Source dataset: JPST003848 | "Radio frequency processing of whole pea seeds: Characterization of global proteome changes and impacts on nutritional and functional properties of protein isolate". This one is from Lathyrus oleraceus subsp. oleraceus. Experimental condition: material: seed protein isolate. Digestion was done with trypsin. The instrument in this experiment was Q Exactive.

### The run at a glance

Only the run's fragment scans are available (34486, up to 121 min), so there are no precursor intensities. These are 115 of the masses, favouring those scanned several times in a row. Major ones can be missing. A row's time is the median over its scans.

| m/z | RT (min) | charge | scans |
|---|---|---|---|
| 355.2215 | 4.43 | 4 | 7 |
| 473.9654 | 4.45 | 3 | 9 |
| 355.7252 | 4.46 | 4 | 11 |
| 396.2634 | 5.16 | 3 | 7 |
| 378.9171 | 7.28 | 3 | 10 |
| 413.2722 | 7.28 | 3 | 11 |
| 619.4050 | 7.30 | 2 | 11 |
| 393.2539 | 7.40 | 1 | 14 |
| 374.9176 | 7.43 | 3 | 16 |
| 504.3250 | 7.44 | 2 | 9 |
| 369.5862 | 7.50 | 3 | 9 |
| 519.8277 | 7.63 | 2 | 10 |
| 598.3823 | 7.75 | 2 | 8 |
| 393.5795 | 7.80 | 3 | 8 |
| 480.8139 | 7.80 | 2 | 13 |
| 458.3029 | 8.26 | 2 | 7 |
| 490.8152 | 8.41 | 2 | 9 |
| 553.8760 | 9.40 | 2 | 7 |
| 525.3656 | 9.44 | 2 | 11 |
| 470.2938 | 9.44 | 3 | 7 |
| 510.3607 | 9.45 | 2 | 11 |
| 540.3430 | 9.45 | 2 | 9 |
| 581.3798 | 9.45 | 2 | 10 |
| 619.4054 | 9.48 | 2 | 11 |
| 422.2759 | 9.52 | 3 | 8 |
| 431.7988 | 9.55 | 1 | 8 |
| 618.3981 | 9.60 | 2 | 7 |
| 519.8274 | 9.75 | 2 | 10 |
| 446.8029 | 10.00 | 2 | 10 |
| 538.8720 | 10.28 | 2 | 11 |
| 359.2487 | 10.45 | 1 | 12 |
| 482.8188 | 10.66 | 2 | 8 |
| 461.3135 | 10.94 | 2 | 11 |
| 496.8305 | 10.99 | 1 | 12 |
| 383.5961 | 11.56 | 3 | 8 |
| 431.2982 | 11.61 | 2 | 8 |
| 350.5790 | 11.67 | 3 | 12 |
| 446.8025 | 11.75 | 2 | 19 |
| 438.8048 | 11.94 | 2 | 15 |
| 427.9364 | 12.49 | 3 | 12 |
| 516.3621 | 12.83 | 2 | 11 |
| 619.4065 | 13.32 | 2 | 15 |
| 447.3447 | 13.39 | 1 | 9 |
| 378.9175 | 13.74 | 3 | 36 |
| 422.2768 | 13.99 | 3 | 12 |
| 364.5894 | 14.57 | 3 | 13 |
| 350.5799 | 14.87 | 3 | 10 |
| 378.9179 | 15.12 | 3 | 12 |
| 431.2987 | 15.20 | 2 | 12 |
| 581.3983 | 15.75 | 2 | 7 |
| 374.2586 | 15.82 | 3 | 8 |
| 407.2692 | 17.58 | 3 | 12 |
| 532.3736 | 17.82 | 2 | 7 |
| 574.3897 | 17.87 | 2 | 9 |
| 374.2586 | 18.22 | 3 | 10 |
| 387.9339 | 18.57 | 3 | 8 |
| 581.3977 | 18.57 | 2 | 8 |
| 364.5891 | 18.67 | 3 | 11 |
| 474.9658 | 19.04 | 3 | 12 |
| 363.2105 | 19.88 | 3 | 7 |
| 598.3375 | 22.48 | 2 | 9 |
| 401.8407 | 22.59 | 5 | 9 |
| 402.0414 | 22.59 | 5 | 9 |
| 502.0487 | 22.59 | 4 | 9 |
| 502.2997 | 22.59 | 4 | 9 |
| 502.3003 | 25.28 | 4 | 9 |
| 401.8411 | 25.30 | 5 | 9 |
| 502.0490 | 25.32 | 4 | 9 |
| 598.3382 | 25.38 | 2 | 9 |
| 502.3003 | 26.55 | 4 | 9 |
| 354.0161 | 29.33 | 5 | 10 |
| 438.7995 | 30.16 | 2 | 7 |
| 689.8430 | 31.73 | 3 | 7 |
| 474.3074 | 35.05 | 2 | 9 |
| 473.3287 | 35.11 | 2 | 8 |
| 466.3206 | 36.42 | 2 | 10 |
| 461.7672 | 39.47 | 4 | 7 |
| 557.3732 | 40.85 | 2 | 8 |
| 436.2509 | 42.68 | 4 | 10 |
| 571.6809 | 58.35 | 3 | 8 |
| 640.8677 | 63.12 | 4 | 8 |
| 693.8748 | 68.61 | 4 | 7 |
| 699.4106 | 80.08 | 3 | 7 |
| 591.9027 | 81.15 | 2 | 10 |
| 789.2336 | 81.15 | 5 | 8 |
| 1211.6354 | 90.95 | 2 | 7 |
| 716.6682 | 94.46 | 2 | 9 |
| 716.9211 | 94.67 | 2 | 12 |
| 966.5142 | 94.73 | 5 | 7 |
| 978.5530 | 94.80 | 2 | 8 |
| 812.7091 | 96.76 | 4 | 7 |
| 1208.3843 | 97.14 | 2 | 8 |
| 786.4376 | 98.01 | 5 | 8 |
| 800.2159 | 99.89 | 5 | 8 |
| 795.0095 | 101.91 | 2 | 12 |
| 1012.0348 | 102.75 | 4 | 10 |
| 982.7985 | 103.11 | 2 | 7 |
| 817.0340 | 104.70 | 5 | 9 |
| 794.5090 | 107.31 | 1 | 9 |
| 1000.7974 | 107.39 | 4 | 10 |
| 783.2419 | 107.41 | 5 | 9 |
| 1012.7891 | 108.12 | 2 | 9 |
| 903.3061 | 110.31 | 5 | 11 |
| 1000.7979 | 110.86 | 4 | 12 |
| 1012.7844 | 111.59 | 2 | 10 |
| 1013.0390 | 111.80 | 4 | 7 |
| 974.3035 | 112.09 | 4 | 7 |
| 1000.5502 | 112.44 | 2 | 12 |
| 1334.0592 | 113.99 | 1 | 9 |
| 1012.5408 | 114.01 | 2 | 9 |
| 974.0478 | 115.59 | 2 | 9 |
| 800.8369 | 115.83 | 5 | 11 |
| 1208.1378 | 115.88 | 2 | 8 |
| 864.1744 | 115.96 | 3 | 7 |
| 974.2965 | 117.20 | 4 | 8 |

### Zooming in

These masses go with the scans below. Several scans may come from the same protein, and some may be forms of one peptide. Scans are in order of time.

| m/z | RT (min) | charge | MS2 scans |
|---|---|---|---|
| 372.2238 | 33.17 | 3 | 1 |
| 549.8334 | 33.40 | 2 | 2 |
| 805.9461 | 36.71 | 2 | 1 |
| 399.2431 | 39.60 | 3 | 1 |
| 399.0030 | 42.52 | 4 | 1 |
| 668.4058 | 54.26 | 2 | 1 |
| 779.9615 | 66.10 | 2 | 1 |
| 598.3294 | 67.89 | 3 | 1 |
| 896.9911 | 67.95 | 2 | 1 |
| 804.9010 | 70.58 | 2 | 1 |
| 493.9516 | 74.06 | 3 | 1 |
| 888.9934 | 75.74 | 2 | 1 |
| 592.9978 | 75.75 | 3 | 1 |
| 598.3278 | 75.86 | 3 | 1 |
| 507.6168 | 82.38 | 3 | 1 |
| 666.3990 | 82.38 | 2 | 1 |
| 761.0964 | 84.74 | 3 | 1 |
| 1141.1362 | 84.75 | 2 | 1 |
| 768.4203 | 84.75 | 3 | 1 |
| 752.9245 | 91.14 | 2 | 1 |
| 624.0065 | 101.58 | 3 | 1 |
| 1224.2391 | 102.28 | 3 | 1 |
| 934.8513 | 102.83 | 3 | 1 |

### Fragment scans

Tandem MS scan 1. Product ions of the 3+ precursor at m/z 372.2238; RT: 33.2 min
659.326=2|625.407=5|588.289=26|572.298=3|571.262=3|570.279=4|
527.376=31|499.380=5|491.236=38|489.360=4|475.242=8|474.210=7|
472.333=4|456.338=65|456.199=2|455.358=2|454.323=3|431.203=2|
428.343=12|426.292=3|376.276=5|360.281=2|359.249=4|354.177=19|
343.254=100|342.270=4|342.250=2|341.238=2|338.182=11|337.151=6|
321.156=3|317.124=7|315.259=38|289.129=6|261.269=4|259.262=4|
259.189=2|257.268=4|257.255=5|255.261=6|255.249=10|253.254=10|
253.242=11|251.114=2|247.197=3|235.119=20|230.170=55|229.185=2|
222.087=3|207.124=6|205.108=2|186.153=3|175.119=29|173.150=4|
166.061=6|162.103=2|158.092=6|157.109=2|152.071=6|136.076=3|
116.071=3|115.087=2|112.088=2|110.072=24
Peak labels: 175.119 = y1 +R, 338.182 = y2 +Y, 491.236 = y3 +H(+15.99), 588.289 = y4 +P, 659.326 = y5 +A, 343.254 = b1 +(+229.16)-L, 456.338 = b2 +L, 527.376 = b3 +A, 157.109 = y1-H2O, 158.092 = y1-NH3, 321.156 = y2-NH3, 474.210 = y3-NH3, 570.279 = y4-H2O, 571.262 = y4-NH3, 315.259 = a1, 428.343 = a2, 499.380 = a3, 251.114 = int. PH(+15.99), 289.129 = int. H(+15.99)Y-CO, 317.124 = int. H(+15.99)Y, 110.072 = immonium H, 112.088 = immonium R-NH3, 136.076 = immonium Y, 230.170 = tag ion
Hits:
1. (+229.16)-LLAPH(+15.99)YR (65%)

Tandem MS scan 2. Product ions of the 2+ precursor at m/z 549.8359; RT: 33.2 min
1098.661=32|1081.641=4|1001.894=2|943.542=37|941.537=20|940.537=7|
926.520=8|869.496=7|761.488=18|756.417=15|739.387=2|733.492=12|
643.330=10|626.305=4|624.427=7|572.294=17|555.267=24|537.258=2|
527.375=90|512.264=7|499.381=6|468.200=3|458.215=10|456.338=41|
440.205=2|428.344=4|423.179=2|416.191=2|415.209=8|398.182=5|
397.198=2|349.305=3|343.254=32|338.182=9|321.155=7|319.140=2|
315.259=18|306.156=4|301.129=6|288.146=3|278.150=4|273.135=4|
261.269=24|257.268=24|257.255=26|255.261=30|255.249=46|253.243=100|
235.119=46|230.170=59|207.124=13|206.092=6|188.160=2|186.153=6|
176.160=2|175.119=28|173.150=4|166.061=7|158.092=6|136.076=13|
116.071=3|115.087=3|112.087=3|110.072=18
Peak labels: 175.119 = y1 +R, 338.182 = y2 +Y, 572.294 = y4 +PH, 643.330 = y5 +A, 756.417 = y6 +L, 343.254 = b1 +(+229.16)-L, 456.338 = b2 +L, 527.375 = b3 +A, 624.427 = b4 +P, 761.488 = b5 +H, 158.092 = y1-NH3, 321.155 = y2-NH3, 458.215 = y3-NH3, 555.267 = y4-NH3, 626.305 = y5-NH3, 739.387 = y6-NH3, 315.259 = a1, 428.344 = a2, 499.381 = a3, 733.492 = a5, 1098.661 = precursor, 306.156 = int. APH, 398.182 = int. PHY, 110.072 = immonium H, 112.087 = immonium R-NH3, 136.076 = immonium Y, 230.170 = tag ion
Hits:
1. (+229.16)-LLAPHYR (99%)

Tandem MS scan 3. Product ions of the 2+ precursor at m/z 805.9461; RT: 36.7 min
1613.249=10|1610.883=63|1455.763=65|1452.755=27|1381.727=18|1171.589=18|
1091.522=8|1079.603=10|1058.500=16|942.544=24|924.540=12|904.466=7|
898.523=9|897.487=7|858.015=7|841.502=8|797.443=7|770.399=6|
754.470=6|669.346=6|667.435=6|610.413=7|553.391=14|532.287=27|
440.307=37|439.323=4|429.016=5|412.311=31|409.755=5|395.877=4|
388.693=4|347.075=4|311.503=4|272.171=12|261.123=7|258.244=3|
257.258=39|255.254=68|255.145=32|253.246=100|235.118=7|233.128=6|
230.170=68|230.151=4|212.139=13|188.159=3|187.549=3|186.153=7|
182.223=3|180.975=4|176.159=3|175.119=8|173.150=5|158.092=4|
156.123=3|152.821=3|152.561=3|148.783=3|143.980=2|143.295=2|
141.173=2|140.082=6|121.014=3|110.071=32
Peak labels: 175.119 = y1 +R, 272.171 = y2 +P, 532.287 = y4 +PY, 669.346 = y5 +H, 770.399 = y6 +T, 1058.500 = y10, 1171.589 = y11 +L, 440.307 = b2 +(+229.16)-PI, 553.391 = b3 +L, 610.413 = b4 +G, 667.435 = b5 +G, 754.470 = b6 +S, 841.502 = b7 +S, 942.544 = b8 +T, 1079.603 = b9 +H, 158.092 = y1-NH3, 255.145 = y2-NH3, 924.540 = b8-H2O, 412.311 = a2, 1610.883 = precursor, 110.071 = immonium H, 230.170 = tag ion
Hits:
1. (+229.16)-PILGGSSTHPYPR (99%)

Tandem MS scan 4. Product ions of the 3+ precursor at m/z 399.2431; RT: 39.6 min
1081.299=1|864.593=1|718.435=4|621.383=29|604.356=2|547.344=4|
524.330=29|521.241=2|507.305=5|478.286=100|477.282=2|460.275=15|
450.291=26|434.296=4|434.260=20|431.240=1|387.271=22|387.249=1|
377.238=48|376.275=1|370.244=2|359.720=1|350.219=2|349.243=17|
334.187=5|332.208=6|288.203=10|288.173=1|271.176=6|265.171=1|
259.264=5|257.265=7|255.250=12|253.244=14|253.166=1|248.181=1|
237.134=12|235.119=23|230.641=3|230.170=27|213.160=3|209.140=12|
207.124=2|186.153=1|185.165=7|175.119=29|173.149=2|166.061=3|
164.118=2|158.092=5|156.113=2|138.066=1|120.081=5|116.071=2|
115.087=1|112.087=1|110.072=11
Peak labels: 175.119 = y1 +R, 288.203 = y2 +I, 387.271 = y3 +V, 524.330 = y4 +H, 621.383 = y5 +P, 718.435 = y6 +P, 359.720 = y6 2+, 377.238 = b1 +(+229.16)-F, 478.286 = b2 +T, 158.092 = y1-NH3, 271.176 = y2-NH3, 370.244 = y3-NH3, 507.305 = y4-NH3, 604.356 = y5-NH3, 460.275 = b2-H2O, 349.243 = a1, 450.291 = a2, 547.344 = a3, 185.165 = int. VI-CO, 207.124 = int. PH-CO, 209.140 = int. HV-CO, 213.160 = int. VI, 235.119 = int. PH, 237.134 = int. HV, 334.187 = int. PHV, 350.219 = int. HVI, 431.240 = int. PPHV, 110.072 = immonium H, 112.087 = immonium R-NH3, 120.081 = immonium F, 230.170 = tag ion
Hits:
1. (+229.16)-FTPPHVIR (99%)

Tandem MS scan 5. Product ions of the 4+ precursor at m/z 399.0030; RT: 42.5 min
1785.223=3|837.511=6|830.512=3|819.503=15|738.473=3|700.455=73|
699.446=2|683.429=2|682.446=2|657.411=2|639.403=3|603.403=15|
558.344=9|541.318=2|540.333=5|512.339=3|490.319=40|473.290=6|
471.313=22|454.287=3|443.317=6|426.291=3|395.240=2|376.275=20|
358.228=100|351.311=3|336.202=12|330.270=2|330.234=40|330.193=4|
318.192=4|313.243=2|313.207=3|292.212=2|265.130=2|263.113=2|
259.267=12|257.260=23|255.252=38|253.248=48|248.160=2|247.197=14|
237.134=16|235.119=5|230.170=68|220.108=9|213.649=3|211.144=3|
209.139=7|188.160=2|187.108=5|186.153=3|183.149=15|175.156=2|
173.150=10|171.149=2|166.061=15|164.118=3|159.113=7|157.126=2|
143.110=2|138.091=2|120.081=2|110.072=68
Peak labels: 376.275 = y1 +K(+229.16), 490.319 = y2 +N, 603.403 = y3 +I, 700.455 = y4 +P, 837.511 = y5 +H, 358.228 = b1 +(+229.16)-Q, 471.313 = b2 +L, 558.344 = b3 +S, 657.411 = b4 +V, 473.290 = y2-NH3, 682.446 = y4-H2O, 683.429 = y4-NH3, 454.287 = b2-NH3, 540.333 = b3-H2O, 541.318 = b3-NH3, 639.403 = b4-H2O, 738.473 = b5-H2O, 330.234 = a1, 443.317 = a2, 159.113 = int. SV-CO, 183.149 = int. PI-CO, 187.108 = int. SV, 209.139 = int. VH-CO, 211.144 = int. PI, 235.119 = int. HP, 237.134 = int. VH, 336.202 = int. VVH, 110.072 = immonium H, 230.170 = tag ion
Hits:
1. (+229.16)-QLSVVHPINK(+229.16) (99%)

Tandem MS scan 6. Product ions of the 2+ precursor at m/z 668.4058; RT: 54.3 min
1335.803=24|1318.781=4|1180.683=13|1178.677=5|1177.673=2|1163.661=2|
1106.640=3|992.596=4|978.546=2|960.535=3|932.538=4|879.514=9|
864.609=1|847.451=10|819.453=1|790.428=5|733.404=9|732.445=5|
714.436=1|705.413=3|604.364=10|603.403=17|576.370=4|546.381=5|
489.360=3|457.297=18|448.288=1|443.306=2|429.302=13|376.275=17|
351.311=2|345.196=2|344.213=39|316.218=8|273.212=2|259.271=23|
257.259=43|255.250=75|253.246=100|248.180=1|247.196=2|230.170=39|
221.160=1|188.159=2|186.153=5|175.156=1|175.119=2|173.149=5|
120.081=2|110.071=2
Peak labels: 376.275 = y1 +K(+229.16), 489.360 = y2 +I, 546.381 = y3 +G, 603.403 = y4 +G, 732.445 = y5 +E, 879.514 = y6 +F, 992.596 = y7 +L, 344.213 = b1 +(+229.16)-N, 457.297 = b2 +L, 604.364 = b3 +F, 733.404 = b4 +E, 790.428 = b5 +G, 847.451 = b6 +G, 960.535 = b7 +I, 714.436 = y5-H2O, 316.218 = a1, 429.302 = a2, 576.370 = a3, 705.413 = a4, 819.453 = a6, 932.538 = a7, 1335.803 = precursor, 120.081 = immonium F, 230.170 = tag ion
Hits:
1. (+229.16)-NLFEGGIK(+229.16) (99%)

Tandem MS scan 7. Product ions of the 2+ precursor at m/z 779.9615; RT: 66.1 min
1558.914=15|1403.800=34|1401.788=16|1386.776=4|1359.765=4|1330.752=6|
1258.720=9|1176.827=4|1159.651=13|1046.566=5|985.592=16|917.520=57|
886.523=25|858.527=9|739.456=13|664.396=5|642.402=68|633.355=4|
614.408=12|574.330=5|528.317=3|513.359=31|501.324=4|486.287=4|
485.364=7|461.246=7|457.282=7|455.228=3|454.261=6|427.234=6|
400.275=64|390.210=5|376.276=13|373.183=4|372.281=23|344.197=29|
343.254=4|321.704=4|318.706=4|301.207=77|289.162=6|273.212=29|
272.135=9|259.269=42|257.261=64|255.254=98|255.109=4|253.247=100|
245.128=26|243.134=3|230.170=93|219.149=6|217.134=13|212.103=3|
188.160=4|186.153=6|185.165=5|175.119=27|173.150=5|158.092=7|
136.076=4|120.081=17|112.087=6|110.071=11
Peak labels: 175.119 = y1 +R, 289.162 = y2 +N, 390.210 = y3 +T, 461.246 = y4 +A, 574.330 = y5 +I, 917.520 = y8 +PFV, 1046.566 = y9 +E, 1159.651 = y10 +I, 1258.720 = y11 +V, 301.207 = b1 +(+229.16)-A, 400.275 = b2 +V, 513.359 = b3 +I, 642.402 = b4 +E, 739.456 = b5 +P, 886.523 = b6 +F, 985.592 = b7 +V, 158.092 = y1-NH3, 272.135 = y2-NH3, 373.183 = y3-NH3, 273.212 = a1, 372.281 = a2, 485.364 = a3, 614.408 = a4, 858.527 = a6, 1558.914 = precursor, 217.134 = int. PF-CO, 243.134 = int. IE, 245.128 = int. PF, 344.197 = int. PFV, 457.282 = int. PFVI, 528.317 = int. PFVIA, 112.087 = immonium R-NH3, 120.081 = immonium F, 230.170 = tag ion
Hits:
1. (+229.16)-AVIEPFVIATNR (99%)

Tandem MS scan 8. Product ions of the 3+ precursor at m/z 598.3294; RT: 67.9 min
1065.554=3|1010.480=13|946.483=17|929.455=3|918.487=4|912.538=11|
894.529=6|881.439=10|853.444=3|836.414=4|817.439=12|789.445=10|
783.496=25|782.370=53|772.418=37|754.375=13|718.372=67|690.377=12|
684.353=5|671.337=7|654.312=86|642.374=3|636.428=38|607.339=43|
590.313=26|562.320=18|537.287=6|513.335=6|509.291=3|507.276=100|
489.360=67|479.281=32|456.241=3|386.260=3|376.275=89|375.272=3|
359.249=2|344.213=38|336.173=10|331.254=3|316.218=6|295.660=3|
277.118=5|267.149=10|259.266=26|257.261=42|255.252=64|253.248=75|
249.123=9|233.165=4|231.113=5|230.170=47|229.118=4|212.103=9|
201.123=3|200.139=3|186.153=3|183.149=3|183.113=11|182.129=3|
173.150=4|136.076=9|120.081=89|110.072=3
Peak labels: 376.275 = y1 +K(+229.16), 489.360 = y2 +L, 636.428 = y3 +F, 783.496 = y4 +F, 912.538 = y5 +E, 344.213 = b1 +(+229.16)-N, 507.276 = b2 +Y, 654.312 = b3 +M(+15.99), 782.370 = b4 +Q, 881.439 = b5 +V, 1010.480 = b6 +E, 359.249 = y1-NH3, 894.529 = y5-H2O, 590.313 = b3-CH4SO, 718.372 = b4-CH4SO, 817.439 = b5-CH4SO, 946.483 = b6-CH4SO, 316.218 = a1, 479.281 = a2, 754.375 = a4, 853.444 = a5, 201.123 = int. VE-CO, 229.118 = int. VE, 249.123 = int. EF-CO, 277.118 = int. EF, 120.081 = immonium F, 136.076 = immonium Y, 230.170 = tag ion
Hits:
1. (+229.16)-NYM(+15.99)QVEFFLK(+229.16) (99%)

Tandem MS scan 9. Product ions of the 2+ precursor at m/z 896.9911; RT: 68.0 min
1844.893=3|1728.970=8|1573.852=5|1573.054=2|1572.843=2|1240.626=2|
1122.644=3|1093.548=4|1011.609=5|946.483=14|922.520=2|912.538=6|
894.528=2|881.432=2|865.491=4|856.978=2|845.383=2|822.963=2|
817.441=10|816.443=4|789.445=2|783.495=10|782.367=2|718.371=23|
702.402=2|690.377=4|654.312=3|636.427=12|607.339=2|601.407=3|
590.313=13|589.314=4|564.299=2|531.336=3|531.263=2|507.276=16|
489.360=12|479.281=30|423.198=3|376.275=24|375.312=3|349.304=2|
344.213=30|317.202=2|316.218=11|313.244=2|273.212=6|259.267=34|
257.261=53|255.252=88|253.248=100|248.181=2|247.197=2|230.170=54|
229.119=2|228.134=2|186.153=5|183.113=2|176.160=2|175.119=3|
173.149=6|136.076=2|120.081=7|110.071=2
The same neutral mass as scan 8, at another charge and at about the same time. Shared peaks include that scan's b3, b4, b5, y1, y2, y3, y4 and y5.
Peak labels: 376.275 = y1 +K(+229.16), 489.360 = y2 +L, 636.427 = y3 +F, 783.495 = y4 +F, 912.538 = y5 +E, 1011.609 = y6 +V, 344.213 = b1 +(+229.16)-N, 507.276 = b2 +Y, 654.312 = b3 +M(+15.99), 782.367 = b4 +Q, 881.432 = b5 +V, 894.528 = y5-H2O, 1122.644 = y7-NH3, 590.313 = b3-CH4SO, 718.371 = b4-CH4SO, 817.441 = b5-CH4SO, 946.483 = b6-CH4SO, 1093.548 = b7-CH4SO, 1240.626 = b8-CH4SO, 316.218 = a1, 479.281 = a2, 120.081 = immonium F, 136.076 = immonium Y, 230.170 = tag ion
Hits:
1. (+229.16)-NYM(+15.99)QVEFFLK(+229.16) (99%)

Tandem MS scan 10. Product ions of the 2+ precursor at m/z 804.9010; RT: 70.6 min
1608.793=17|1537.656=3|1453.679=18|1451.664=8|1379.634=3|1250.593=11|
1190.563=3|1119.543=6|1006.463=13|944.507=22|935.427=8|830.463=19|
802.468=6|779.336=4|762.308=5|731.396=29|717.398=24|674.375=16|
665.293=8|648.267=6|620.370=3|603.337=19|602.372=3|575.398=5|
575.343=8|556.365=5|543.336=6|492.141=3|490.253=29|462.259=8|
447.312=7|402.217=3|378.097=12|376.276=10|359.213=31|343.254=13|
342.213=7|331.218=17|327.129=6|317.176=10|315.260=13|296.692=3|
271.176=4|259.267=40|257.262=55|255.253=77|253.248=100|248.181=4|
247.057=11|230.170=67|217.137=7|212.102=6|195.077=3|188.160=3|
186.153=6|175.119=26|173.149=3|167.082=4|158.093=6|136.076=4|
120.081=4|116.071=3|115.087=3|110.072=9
Peak labels: 175.119 = y1 +R, 665.293 = y5, 779.336 = y6 +N, 935.427 = y8 +GV, 1006.463 = y9 +A, 1119.543 = y10 +L, 1250.593 = y11 +M, 359.213 = b1 +[+229.1629]-E, 490.253 = b2 +M, 603.337 = b3 +L, 674.375 = b4 +A, 731.396 = b5 +G, 830.463 = b6 +V, 944.507 = b7 +N, 1190.563 = b9 +PC[+45.9877], 158.093 = y1-NH3, 271.176 = y2-NH3, 402.217 = y3-NH3, 648.267 = y5-NH3, 762.308 = y6-NH3, 331.218 = a1, 462.259 = a2, 575.343 = a3, 802.468 = a6, 1608.793 = precursor, 378.097 = int. PC[+45.9877]M, 492.141 = int. NPC[+45.9877]M, 230.170 = tag ion
Hits:
1. [+229.1629]-EMLAGVNPC[+45.9877]MIR (90%)

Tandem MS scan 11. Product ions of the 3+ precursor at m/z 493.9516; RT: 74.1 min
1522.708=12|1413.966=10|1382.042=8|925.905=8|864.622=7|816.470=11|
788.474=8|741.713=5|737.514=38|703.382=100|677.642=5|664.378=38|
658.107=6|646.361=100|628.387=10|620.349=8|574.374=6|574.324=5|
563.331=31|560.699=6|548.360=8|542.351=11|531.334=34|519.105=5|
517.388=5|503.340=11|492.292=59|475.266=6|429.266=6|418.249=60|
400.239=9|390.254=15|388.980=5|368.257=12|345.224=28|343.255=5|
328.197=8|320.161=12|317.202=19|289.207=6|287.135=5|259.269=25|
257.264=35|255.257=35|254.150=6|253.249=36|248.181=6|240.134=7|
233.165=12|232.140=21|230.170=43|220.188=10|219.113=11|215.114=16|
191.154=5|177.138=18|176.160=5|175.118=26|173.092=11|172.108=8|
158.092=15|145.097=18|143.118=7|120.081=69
Peak labels: 175.118 = y1 +R, 232.140 = y2 +G, 345.224 = y3 +L, 492.292 = y4 +F, 563.331 = y5 +A, 664.378 = y6 +T, 317.202 = b1 +(+229.16)-S, 418.249 = b2 +T, 531.334 = b3 +L, 646.361 = b4 +D, 703.382 = b5 +G, 816.470 = b6 +L, 158.092 = y1-NH3, 215.114 = y2-NH3, 328.197 = y3-NH3, 400.239 = b2-H2O, 289.207 = a1, 390.254 = a2, 503.340 = a3, 788.474 = a6, 145.097 = int. TA-CO, 173.092 = int. TA, 219.113 = int. AF, 320.161 = int. TAF, 120.081 = immonium F, 230.170 = tag ion
Hits:
1. (+229.16)-STLDGLTAFLGR (99%)

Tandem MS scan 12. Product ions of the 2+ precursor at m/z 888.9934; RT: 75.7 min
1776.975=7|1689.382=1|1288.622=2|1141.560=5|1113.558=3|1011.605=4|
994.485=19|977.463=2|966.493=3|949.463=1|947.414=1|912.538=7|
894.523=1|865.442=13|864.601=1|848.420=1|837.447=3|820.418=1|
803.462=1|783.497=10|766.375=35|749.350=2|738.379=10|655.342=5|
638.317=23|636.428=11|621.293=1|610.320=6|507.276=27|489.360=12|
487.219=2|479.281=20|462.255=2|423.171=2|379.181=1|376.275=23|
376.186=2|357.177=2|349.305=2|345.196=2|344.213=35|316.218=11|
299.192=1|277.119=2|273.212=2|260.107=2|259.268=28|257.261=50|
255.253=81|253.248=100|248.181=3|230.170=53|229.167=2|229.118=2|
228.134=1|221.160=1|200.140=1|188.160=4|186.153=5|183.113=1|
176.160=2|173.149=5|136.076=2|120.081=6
Relative to scan 8, this peptide measures about 15.99 Da lighter. Recurring here: scan 8's b1, b2, y1, y2, y3, y4 and y5. Shifted by that mass: that scan's b3 to 638.317, b4 to 766.375, b5 to 865.442, b6 to 994.485.
Peak labels: 376.275 = y1 +K(+229.16), 489.360 = y2 +L, 636.428 = y3 +F, 783.497 = y4 +F, 912.538 = y5 +E, 1011.605 = y6 +V, 344.213 = b1 +(+229.16)-N, 507.276 = b2 +Y, 638.317 = b3 +M, 766.375 = b4 +Q, 865.442 = b5 +V, 994.485 = b6 +E, 1141.560 = b7 +F, 1288.622 = b8 +F, 894.523 = y5-H2O, 621.293 = b3-NH3, 749.350 = b4-NH3, 848.420 = b5-NH3, 977.463 = b6-NH3, 316.218 = a1, 479.281 = a2, 610.320 = a3, 738.379 = a4, 837.447 = a5, 966.493 = a6, 1113.558 = a7, 1776.975 = precursor, 200.140 = int. QV-CO, 228.134 = int. QV, 229.118 = int. VE, 260.107 = int. MQ, 277.119 = int. EF, 357.177 = int. QVE, 376.186 = int. VEF, 423.171 = int. YMQ, 120.081 = immonium F, 136.076 = immonium Y, 230.170 = tag ion
Hits:
1. (+229.16)-NYMQVEFFLK(+229.16) (99%)

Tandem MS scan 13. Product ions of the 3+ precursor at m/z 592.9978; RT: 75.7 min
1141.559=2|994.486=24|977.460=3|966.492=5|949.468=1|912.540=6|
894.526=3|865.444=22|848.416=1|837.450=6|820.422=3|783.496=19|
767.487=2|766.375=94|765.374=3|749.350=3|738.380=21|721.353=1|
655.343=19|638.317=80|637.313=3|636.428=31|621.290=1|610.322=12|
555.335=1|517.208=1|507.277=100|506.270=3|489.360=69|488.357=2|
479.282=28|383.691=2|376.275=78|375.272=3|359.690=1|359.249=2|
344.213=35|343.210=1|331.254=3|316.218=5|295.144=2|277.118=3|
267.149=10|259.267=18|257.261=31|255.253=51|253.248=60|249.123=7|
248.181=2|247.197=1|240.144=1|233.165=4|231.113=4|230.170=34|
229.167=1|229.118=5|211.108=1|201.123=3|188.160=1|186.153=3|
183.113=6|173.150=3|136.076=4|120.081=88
Same neutral mass as scan 12, in a different charge state and at about the same time. Recurring here: scan 12's b5, b6, b7, y1, y2, y3, y4 and y5.
Peak labels: 376.275 = y1 +K(+229.16), 489.360 = y2 +L, 636.428 = y3 +F, 783.496 = y4 +F, 912.540 = y5 +E, 344.213 = b1 +(+229.16)-N, 507.277 = b2 +Y, 638.317 = b3 +M, 766.375 = b4 +Q, 865.444 = b5 +V, 994.486 = b6 +E, 1141.559 = b7 +F, 359.249 = y1-NH3, 894.526 = y5-H2O, 621.290 = b3-NH3, 749.350 = b4-NH3, 848.416 = b5-NH3, 977.460 = b6-NH3, 316.218 = a1, 479.282 = a2, 610.322 = a3, 738.380 = a4, 837.450 = a5, 966.492 = a6, 201.123 = int. VE-CO, 211.108 = int. VE-H2O, 229.118 = int. VE, 249.123 = int. EF-CO, 267.149 = int. FF-CO, 277.118 = int. EF, 295.144 = int. FF, 120.081 = immonium F, 136.076 = immonium Y, 230.170 = tag ion
Hits:
1. (+229.16)-NYMQVEFFLK(+229.16) (99%)

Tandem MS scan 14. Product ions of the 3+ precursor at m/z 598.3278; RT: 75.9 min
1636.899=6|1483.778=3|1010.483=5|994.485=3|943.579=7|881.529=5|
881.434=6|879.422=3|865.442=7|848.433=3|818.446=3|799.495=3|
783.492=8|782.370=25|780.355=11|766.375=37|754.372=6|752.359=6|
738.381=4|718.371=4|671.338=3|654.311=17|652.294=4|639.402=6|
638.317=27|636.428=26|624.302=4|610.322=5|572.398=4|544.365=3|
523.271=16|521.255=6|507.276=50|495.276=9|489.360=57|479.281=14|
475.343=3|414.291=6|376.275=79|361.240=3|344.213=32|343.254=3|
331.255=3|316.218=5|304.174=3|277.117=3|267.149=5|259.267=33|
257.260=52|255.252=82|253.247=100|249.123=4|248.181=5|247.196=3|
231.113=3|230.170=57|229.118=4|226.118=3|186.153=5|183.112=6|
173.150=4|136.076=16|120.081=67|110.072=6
Same precursor as scan 8, but 8 min later. Shared peaks include that scan's b3, b4, b5, b6, y1, y2, y3 and y4.
Peak labels: 376.275 = y1 +K(+229.16), 489.360 = y2 +L, 636.428 = y3 +F, 783.492 = y4 +F, 344.213 = b1 +(+229.16)-N, 507.276 = b2 +Y, 654.311 = b3 +M(+15.99), 782.370 = b4 +Q, 881.434 = b5 +V, 1010.483 = b6 +E, 718.371 = b4-CH4SO, 316.218 = a1, 479.281 = a2, 754.372 = a4, 229.118 = int. VE, 249.123 = int. EF-CO, 277.117 = int. EF, 120.081 = immonium F, 136.076 = immonium Y, 230.170 = tag ion
Hits:
1. (+229.16)-NYM(+15.99)QVEFFLK(+229.16) (99%)

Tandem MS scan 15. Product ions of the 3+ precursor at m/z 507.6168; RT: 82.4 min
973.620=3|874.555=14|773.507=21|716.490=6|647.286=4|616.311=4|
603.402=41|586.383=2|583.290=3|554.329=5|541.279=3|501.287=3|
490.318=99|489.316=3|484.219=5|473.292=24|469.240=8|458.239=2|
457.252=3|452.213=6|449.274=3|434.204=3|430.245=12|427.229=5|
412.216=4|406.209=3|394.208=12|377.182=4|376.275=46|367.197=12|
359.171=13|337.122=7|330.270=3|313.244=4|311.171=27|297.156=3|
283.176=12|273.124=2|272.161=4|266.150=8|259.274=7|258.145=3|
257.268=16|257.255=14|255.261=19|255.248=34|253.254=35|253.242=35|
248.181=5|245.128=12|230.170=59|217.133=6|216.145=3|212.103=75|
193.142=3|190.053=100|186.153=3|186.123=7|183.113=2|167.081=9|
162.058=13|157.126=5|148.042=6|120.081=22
Peak labels: 376.275 = y1 +K(+229.16), 490.318 = y2 +N, 603.402 = y3 +L, 716.490 = y4 +L, 773.507 = y5 +G, 874.555 = y6 +T, 973.620 = y7 +V, 190.053 = b1 +(+42.01)-M(+15.99), 337.122 = b2 +F, 647.286 = b5 +PNV, 473.292 = y2-NH3, 273.124 = b2-CH4SO, 484.219 = b4-CH4SO, 583.290 = b5-CH4SO, 162.058 = a1, 212.103 = int. PN, 217.133 = int. FP-CO, 245.128 = int. FP, 258.145 = int. VTG, 272.161 = int. TGL, 311.171 = int. PNV, 359.171 = int. FPN, 412.216 = int. PNVT, 458.239 = int. FPNV, 469.240 = int. PNVTG, 120.081 = immonium F, 230.170 = tag ion
Hits:
1. (+42.01)-M(+15.99)FPNVTGLLNK(+229.16) (99%)

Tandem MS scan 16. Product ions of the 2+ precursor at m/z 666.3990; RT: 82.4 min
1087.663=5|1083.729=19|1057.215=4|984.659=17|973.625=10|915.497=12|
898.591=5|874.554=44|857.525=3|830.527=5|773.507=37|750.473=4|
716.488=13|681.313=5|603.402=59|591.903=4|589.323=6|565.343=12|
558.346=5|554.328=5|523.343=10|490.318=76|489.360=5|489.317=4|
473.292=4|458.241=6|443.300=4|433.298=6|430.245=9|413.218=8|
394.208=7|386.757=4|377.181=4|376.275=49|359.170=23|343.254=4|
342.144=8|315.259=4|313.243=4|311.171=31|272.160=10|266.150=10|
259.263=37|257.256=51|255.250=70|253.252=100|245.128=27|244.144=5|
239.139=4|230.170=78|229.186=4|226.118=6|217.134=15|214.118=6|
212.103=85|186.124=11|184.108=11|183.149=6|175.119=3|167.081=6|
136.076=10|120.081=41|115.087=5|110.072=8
Against scan 15, the neutral mass is about 189.05 Da lighter. Recurring here: that scan's y1, y2, y3, y4, y5, y6 and y7. Shifted by that mass: scan 15's b5 to 458.241 (b4 here).
Peak labels: 376.275 = y1 +K(+229.16), 490.318 = y2 +N, 603.402 = y3 +L, 716.488 = y4 +L, 773.507 = y5 +G, 874.554 = y6 +T, 973.625 = y7 +V, 1087.663 = y8 +N, 245.128 = b2 +FP, 359.170 = b3 +N, 458.241 = b4 +V, 473.292 = y2-NH3, 857.525 = y6-NH3, 342.144 = b3-NH3, 217.134 = a2, 430.245 = a4, 272.160 = int. TGL, 311.171 = int. PNV, 120.081 = immonium F, 230.170 = tag ion
Hits:
1. FPNVTGLLNK(+229.16) (99%)

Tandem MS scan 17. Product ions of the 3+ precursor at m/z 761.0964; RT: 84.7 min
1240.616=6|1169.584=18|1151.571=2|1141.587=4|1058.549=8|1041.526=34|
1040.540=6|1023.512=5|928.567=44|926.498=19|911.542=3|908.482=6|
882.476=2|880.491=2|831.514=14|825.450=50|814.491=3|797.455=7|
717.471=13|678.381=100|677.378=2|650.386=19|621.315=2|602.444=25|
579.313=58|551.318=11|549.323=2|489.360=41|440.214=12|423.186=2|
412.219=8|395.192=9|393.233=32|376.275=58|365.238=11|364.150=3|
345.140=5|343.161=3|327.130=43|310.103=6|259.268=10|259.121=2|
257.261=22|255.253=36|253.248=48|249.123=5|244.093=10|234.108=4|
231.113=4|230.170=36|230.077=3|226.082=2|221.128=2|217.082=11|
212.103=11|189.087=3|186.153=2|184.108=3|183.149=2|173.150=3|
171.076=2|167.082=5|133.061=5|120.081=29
Peak labels: 376.275 = y1 +K(+229.16), 489.360 = y2 +I, 602.444 = y3 +L, 717.471 = y4 +D, 831.514 = y5 +N, 928.567 = y6 +P, 393.233 = b1 +(+229.16)-Y, 579.313 = b2 +W, 678.381 = b3 +V, 825.450 = b4 +F, 926.498 = b5 +T, 1041.526 = b6 +D, 1169.584 = b7 +Q, 1240.616 = b8 +A, 814.491 = y5-NH3, 911.542 = y6-NH3, 908.482 = b5-H2O, 1023.512 = b6-H2O, 1151.571 = b7-H2O, 365.238 = a1, 551.318 = a2, 650.386 = a3, 797.455 = a4, 1141.587 = a7, 184.108 = int. PN-CO, 189.087 = int. TD-CO, 212.103 = int. PN, 217.082 = int. TD, 221.128 = int. FT-CO, 230.077 = int. ND, 231.113 = int. FT-H2O, 244.093 = int. DQ, 249.123 = int. FT, 327.130 = int. PND, 343.161 = int. NDL, 345.140 = int. TDQ, 364.150 = int. FTD, 440.214 = int. LPND, 120.081 = immonium F, 230.170 = tag ion
Hits:
1. (+229.16)-YWVFTDQALPNDLIK(+229.16) (99%)

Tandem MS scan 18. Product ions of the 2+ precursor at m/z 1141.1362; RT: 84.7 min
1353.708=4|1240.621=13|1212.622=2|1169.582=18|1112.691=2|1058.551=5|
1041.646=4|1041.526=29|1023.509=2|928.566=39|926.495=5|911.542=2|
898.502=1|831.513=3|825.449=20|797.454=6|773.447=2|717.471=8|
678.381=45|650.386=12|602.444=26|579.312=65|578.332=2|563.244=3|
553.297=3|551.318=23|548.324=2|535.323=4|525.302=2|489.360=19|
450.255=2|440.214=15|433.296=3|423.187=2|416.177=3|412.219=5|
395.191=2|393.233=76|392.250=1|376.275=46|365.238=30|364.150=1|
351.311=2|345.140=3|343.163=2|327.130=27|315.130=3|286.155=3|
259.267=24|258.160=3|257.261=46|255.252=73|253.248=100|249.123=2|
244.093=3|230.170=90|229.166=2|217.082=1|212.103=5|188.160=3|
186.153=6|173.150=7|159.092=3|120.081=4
Same neutral mass as scan 17, in a different charge state and at about the same time. Recurring here: scan 17's b7, b8, y1, y2, y3, y4, y5 and y6.
Peak labels: 376.275 = y1 +K(+229.16), 489.360 = y2 +I, 602.444 = y3 +L, 717.471 = y4 +D, 831.513 = y5 +N, 928.566 = y6 +P, 1041.646 = y7 +L, 1112.691 = y8 +A, 393.233 = b1 +(+229.16)-Y, 579.312 = b2 +W, 678.381 = b3 +V, 825.449 = b4 +F, 926.495 = b5 +T, 1041.526 = b6 +D, 1169.582 = b7 +Q, 1240.621 = b8 +A, 1353.708 = b9 +L, 911.542 = y6-NH3, 1023.509 = b6-H2O, 365.238 = a1, 551.318 = a2, 650.386 = a3, 797.454 = a4, 898.502 = a5, 1212.622 = a8, 212.103 = int. PN, 217.082 = int. TD, 244.093 = int. DQ, 249.123 = int. FT, 258.160 = int. WV-CO, 286.155 = int. WV, 315.130 = int. DQA, 327.130 = int. PND, 343.163 = int. NDL, 345.140 = int. TDQ, 364.150 = int. FTD, 416.177 = int. TDQA, 440.214 = int. LPND, 553.297 = int. PNDLI, 120.081 = immonium F, 159.092 = immonium W, 230.170 = tag ion
Hits:
1. (+229.16)-YWVFTDQALPNDLIK(+229.16) (99%)

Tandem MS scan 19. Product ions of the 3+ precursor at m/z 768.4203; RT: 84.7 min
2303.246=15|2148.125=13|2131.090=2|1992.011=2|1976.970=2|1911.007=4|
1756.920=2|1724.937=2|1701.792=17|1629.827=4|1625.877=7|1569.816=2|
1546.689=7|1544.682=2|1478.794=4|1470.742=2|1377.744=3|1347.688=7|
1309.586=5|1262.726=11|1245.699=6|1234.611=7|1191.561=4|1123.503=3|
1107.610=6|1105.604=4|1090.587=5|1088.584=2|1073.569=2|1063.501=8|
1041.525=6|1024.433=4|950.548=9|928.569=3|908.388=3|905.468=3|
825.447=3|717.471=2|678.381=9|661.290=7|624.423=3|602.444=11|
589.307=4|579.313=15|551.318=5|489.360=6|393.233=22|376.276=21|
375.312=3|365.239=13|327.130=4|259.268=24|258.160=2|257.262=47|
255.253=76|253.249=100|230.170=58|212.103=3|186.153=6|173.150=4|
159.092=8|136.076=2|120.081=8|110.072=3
Relative to scan 17, the neutral mass is about 21.97 Da heavier. Shared peaks include scan 17's b2, b3, b4, y1, y2, y3, y4 and y6. Shifted by that mass: that scan's b6 to 1063.501, b7 to 1191.561.
Peak labels: 376.276 = y1 +K(+229.16), 489.360 = y2 +I, 602.444 = y3 +L, 717.471 = y4 +D, 928.569 = y6 +PN, 1377.744 = y10, 1478.794 = y11 +T, 1625.877 = y12 +F, 1724.937 = y13 +V, 1911.007 = y14 +W, 393.233 = b1 +(+229.16)-Y, 579.313 = b2 +W, 678.381 = b3 +V, 825.447 = b4 +F, 1063.501 = b6 +TD(+21.98), 1191.561 = b7 +Q, 1701.792 = b12, 365.239 = a1, 551.318 = a2, 2303.246 = precursor, 327.130 = int. PND, 120.081 = immonium F, 136.076 = immonium Y, 159.092 = immonium W, 230.170 = tag ion
Hits:
1. (+229.16)-YWVFTDQALPNDLIK(+229.16) with a sodium ion in place of a proton (+21.982 Da) (unlocalised) (90%)

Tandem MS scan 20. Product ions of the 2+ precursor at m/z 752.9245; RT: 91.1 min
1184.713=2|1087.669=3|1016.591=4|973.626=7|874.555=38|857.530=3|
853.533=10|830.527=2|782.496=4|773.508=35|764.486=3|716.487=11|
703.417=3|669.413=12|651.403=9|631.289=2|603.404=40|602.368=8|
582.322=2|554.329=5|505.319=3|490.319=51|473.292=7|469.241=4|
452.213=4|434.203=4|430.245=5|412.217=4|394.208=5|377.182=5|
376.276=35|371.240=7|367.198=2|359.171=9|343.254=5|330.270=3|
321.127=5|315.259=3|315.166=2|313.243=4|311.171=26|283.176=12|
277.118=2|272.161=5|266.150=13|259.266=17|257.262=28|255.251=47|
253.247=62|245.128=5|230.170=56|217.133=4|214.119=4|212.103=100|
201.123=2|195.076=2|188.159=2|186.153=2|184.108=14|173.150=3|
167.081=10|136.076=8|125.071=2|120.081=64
Against scan 15, this peptide measures about 15.99 Da lighter. Recurring here: scan 15's y1, y2, y3, y4, y5, y6 and y7. Shifted by that mass: scan 15's b2 to 321.127, b5 to 631.289.
Peak labels: 376.276 = y1 +K(+229.16), 490.319 = y2 +N, 603.404 = y3 +L, 716.487 = y4 +L, 773.508 = y5 +G, 874.555 = y6 +T, 973.626 = y7 +V, 1087.669 = y8 +N, 1184.713 = y9 +P, 321.127 = b2 +(+42.01)-MF, 631.289 = b5 +PNV, 473.292 = y2-NH3, 857.530 = y6-NH3, 272.161 = int. TGL, 311.171 = int. PNV, 315.166 = int. NVT, 359.171 = int. FPN, 412.217 = int. PNVT, 469.241 = int. PNVTG, 582.322 = int. PNVTGL, 120.081 = immonium F, 230.170 = tag ion
Hits:
1. (+42.01)-MFPNVTGLLNK(+229.16) (99%)

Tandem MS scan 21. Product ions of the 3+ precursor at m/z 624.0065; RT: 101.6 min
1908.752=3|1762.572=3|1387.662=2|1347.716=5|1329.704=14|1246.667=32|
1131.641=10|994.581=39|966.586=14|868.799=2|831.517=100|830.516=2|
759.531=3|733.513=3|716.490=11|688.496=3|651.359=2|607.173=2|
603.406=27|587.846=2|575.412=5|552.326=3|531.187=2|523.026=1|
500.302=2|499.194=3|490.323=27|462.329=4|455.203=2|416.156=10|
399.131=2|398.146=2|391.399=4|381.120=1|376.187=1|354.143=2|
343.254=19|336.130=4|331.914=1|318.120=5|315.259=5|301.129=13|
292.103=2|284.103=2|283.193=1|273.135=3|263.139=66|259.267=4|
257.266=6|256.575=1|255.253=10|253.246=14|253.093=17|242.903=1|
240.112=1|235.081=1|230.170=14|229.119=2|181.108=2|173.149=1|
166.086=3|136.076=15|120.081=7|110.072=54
Peak labels: 166.086 = y1 +F, 263.139 = y2 +P, 343.254 = b1 +(+229.16)-L, 490.323 = b2 +F, 603.406 = b3 +I, 716.490 = b4 +L, 831.517 = b5 +D, 994.581 = b6 +Y, 1131.641 = b7 +H, 1246.667 = b8 +D, 1347.716 = b9 +T, 1329.704 = b9-H2O, 315.259 = a1, 462.329 = a2, 575.412 = a3, 688.496 = a4, 966.586 = a6, 229.119 = int. LD, 253.093 = int. HD, 273.135 = int. YH-CO, 301.129 = int. YH, 336.130 = int. HDT-H2O, 354.143 = int. HDT, 416.156 = int. DYH, 110.072 = immonium H, 120.081 = immonium F, 136.076 = immonium Y, 230.170 = tag ion
Hits:
1. (+229.16)-LFILDYHDTFIPF (99%)

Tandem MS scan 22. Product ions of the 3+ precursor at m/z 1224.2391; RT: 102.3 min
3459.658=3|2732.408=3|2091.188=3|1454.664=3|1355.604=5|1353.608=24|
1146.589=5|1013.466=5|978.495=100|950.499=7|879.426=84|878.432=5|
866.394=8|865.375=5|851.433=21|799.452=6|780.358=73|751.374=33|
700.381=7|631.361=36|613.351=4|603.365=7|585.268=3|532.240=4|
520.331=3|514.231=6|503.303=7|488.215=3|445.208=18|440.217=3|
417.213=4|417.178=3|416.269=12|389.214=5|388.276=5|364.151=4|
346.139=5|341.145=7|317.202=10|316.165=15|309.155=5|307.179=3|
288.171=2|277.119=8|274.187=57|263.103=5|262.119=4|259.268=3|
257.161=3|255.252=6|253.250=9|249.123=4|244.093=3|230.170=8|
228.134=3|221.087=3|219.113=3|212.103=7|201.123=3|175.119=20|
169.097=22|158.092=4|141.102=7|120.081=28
Peak labels: 175.119 = y1 +R, 274.187 = y2 +V, 389.214 = y3 +D, 751.374 = y6 +SFQ, 866.394 = y7 +D, 1013.466 = y8 +F, 1353.608 = y11 +PNE, 1454.664 = y12 +T, 317.202 = b1 +[+229.1629]-S, 416.269 = b2 +V, 503.303 = b3 +S, 631.361 = b4 +Q, 780.358 = b5 +C[+45.9877], 879.426 = b6 +V, 978.495 = b7 +V, 1146.589 = b9 +PA, 158.092 = y1-NH3, 257.161 = y2-NH3, 613.351 = b4-H2O, 388.276 = a2, 603.365 = a4, 851.433 = a6, 950.499 = a7, 141.102 = int. PA-CO, 169.097 = int. PA, 212.103 = int. PN, 219.113 = int. AF, 228.134 = int. LN, 244.093 = int. NE, 249.123 = int. FT, 262.119 = int. NF, 263.103 = int. FD, 277.119 = int. FE, 316.165 = int. PAF, 341.145 = int. PNE, 346.139 = int. FES-H2O, 364.151 = int. FES, 445.208 = int. PAFE, 488.215 = int. PNEF, 532.240 = int. PAFES, 120.081 = immonium F, 230.170 = tag ion
Hits:
1. [+229.1629]-SVSQC[+45.9877]VVPAFESAFDLNFTPNEFDSFQDVR (90%)

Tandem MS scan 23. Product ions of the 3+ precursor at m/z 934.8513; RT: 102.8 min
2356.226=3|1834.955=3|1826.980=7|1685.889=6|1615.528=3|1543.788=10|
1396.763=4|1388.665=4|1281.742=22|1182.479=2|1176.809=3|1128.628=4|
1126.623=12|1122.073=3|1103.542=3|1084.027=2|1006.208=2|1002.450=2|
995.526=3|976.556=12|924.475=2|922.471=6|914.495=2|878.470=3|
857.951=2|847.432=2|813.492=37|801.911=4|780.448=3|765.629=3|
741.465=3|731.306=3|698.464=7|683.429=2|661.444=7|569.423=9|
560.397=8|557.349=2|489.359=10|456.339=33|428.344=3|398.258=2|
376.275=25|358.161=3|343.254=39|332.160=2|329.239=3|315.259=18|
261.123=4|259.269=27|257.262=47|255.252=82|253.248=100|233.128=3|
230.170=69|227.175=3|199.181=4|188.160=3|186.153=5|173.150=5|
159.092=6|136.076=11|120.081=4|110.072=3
Peak labels: 376.275 = y1 +K(+229.16), 489.359 = y2 +I, 560.397 = y3 +A, 661.444 = y4 +T, 1281.742 = y9, 1396.763 = y10 +D, 1826.980 = y14, 995.526 = y15 2+ +Y, 343.254 = b1 +(+229.16)-L, 456.339 = b2 +L, 569.423 = b3 +I, 698.464 = b4 +E, 813.492 = b5 +D, 976.556 = b6 +Y, 315.259 = a1, 428.344 = a2, 332.160 = int. PYA, 358.161 = int. IED, 136.076 = immonium Y, 159.092 = immonium W, 230.170 = tag ion
Hits:
1. (+229.16)-LLIEDYPYAVDGLEIWTAIK(+229.16) and a sodium ion in place of a proton (+21.982 Da), position not fixed by the fragments (90%)

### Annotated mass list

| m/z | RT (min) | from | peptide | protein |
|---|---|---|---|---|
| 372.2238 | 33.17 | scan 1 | (+229.16)-LLAPH(+15.99)YR (uncertain) | LOX1.2, if the peptide is right |
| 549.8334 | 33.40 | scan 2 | (+229.16)-LLAPHYR | LOX1.2 |
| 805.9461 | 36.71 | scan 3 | (+229.16)-PILGGSSTHPYPR | LOX1.2 |
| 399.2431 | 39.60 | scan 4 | (+229.16)-FTPPHVIR | LOX1.2 |
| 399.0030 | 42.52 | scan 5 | (+229.16)-QLSVVHPINK(+229.16) | LOX1.2 |
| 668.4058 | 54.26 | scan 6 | (+229.16)-NLFEGGIK(+229.16) | LOX1.2 |
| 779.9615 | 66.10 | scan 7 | (+229.16)-AVIEPFVIATNR | LOX1.2 |
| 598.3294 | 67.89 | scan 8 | (+229.16)-NYM(+15.99)QVEFFLK(+229.16) | LOX1.2 |
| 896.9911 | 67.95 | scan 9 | (+229.16)-NYM(+15.99)QVEFFLK(+229.16) | LOX1.2 |
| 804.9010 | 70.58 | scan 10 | [+229.1629]-EMLAGVNPC[+45.9877]MIR | LOX1.2 |
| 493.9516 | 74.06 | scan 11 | (+229.16)-STLDGLTAFLGR | LOX1.2 |
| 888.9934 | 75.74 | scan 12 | (+229.16)-NYMQVEFFLK(+229.16) | LOX1.2 |
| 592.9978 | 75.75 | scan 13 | (+229.16)-NYMQVEFFLK(+229.16) | LOX1.2 |
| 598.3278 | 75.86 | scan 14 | (+229.16)-NYM(+15.99)QVEFFLK(+229.16) | LOX1.2 |
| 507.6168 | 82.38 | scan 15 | (+42.01)-M(+15.99)FPNVTGLLNK(+229.16) | LOX1.2 |
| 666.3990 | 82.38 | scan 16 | FPNVTGLLNK(+229.16) | LOX1.2 |
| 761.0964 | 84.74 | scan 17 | (+229.16)-YWVFTDQALPNDLIK(+229.16) | LOX1.2 |
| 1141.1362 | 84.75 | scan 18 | (+229.16)-YWVFTDQALPNDLIK(+229.16) | LOX1.2 |
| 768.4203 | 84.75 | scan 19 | (+229.16)-YWVFTDQALPNDLIK(+229.16), carrying a sodium ion in place of a proton (+21.982 Da) at an undetermined site | LOX1.2 |
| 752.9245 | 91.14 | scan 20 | (+42.01)-MFPNVTGLLNK(+229.16) | LOX1.2 |
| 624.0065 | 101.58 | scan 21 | (+229.16)-LFILDYHDTFIPF | LOX1.2 |
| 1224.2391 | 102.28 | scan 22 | [+229.1629]-SVSQC[+45.9877]VVPAFESAFDLNFTPNEFDSFQDVR | LOX1.2 |
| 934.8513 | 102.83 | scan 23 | (+229.16)-LLIEDYPYAVDGLEIWTAIK(+229.16) + a sodium ion in place of a proton (+21.982 Da) (site open) | LOX1.2 |

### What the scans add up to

- Scans 2, 3, 4, 5, 6, 7, 8, 9, 10, 11, 12, 13, 14, 15, 16, 17, 18, 19, 20, 21, 22 and 23: 15 peptides of Seed linoleate 9S-lipoxygenase-2 (LOX1.2, P14856). These scans cover residues 1-11, 53-64, 127-136, 230-242, 287-324, 353-360, 375-386, 430-442, 530-558, 599-613 and 629-648 of its 864 residues. Scan 1 may belong here too.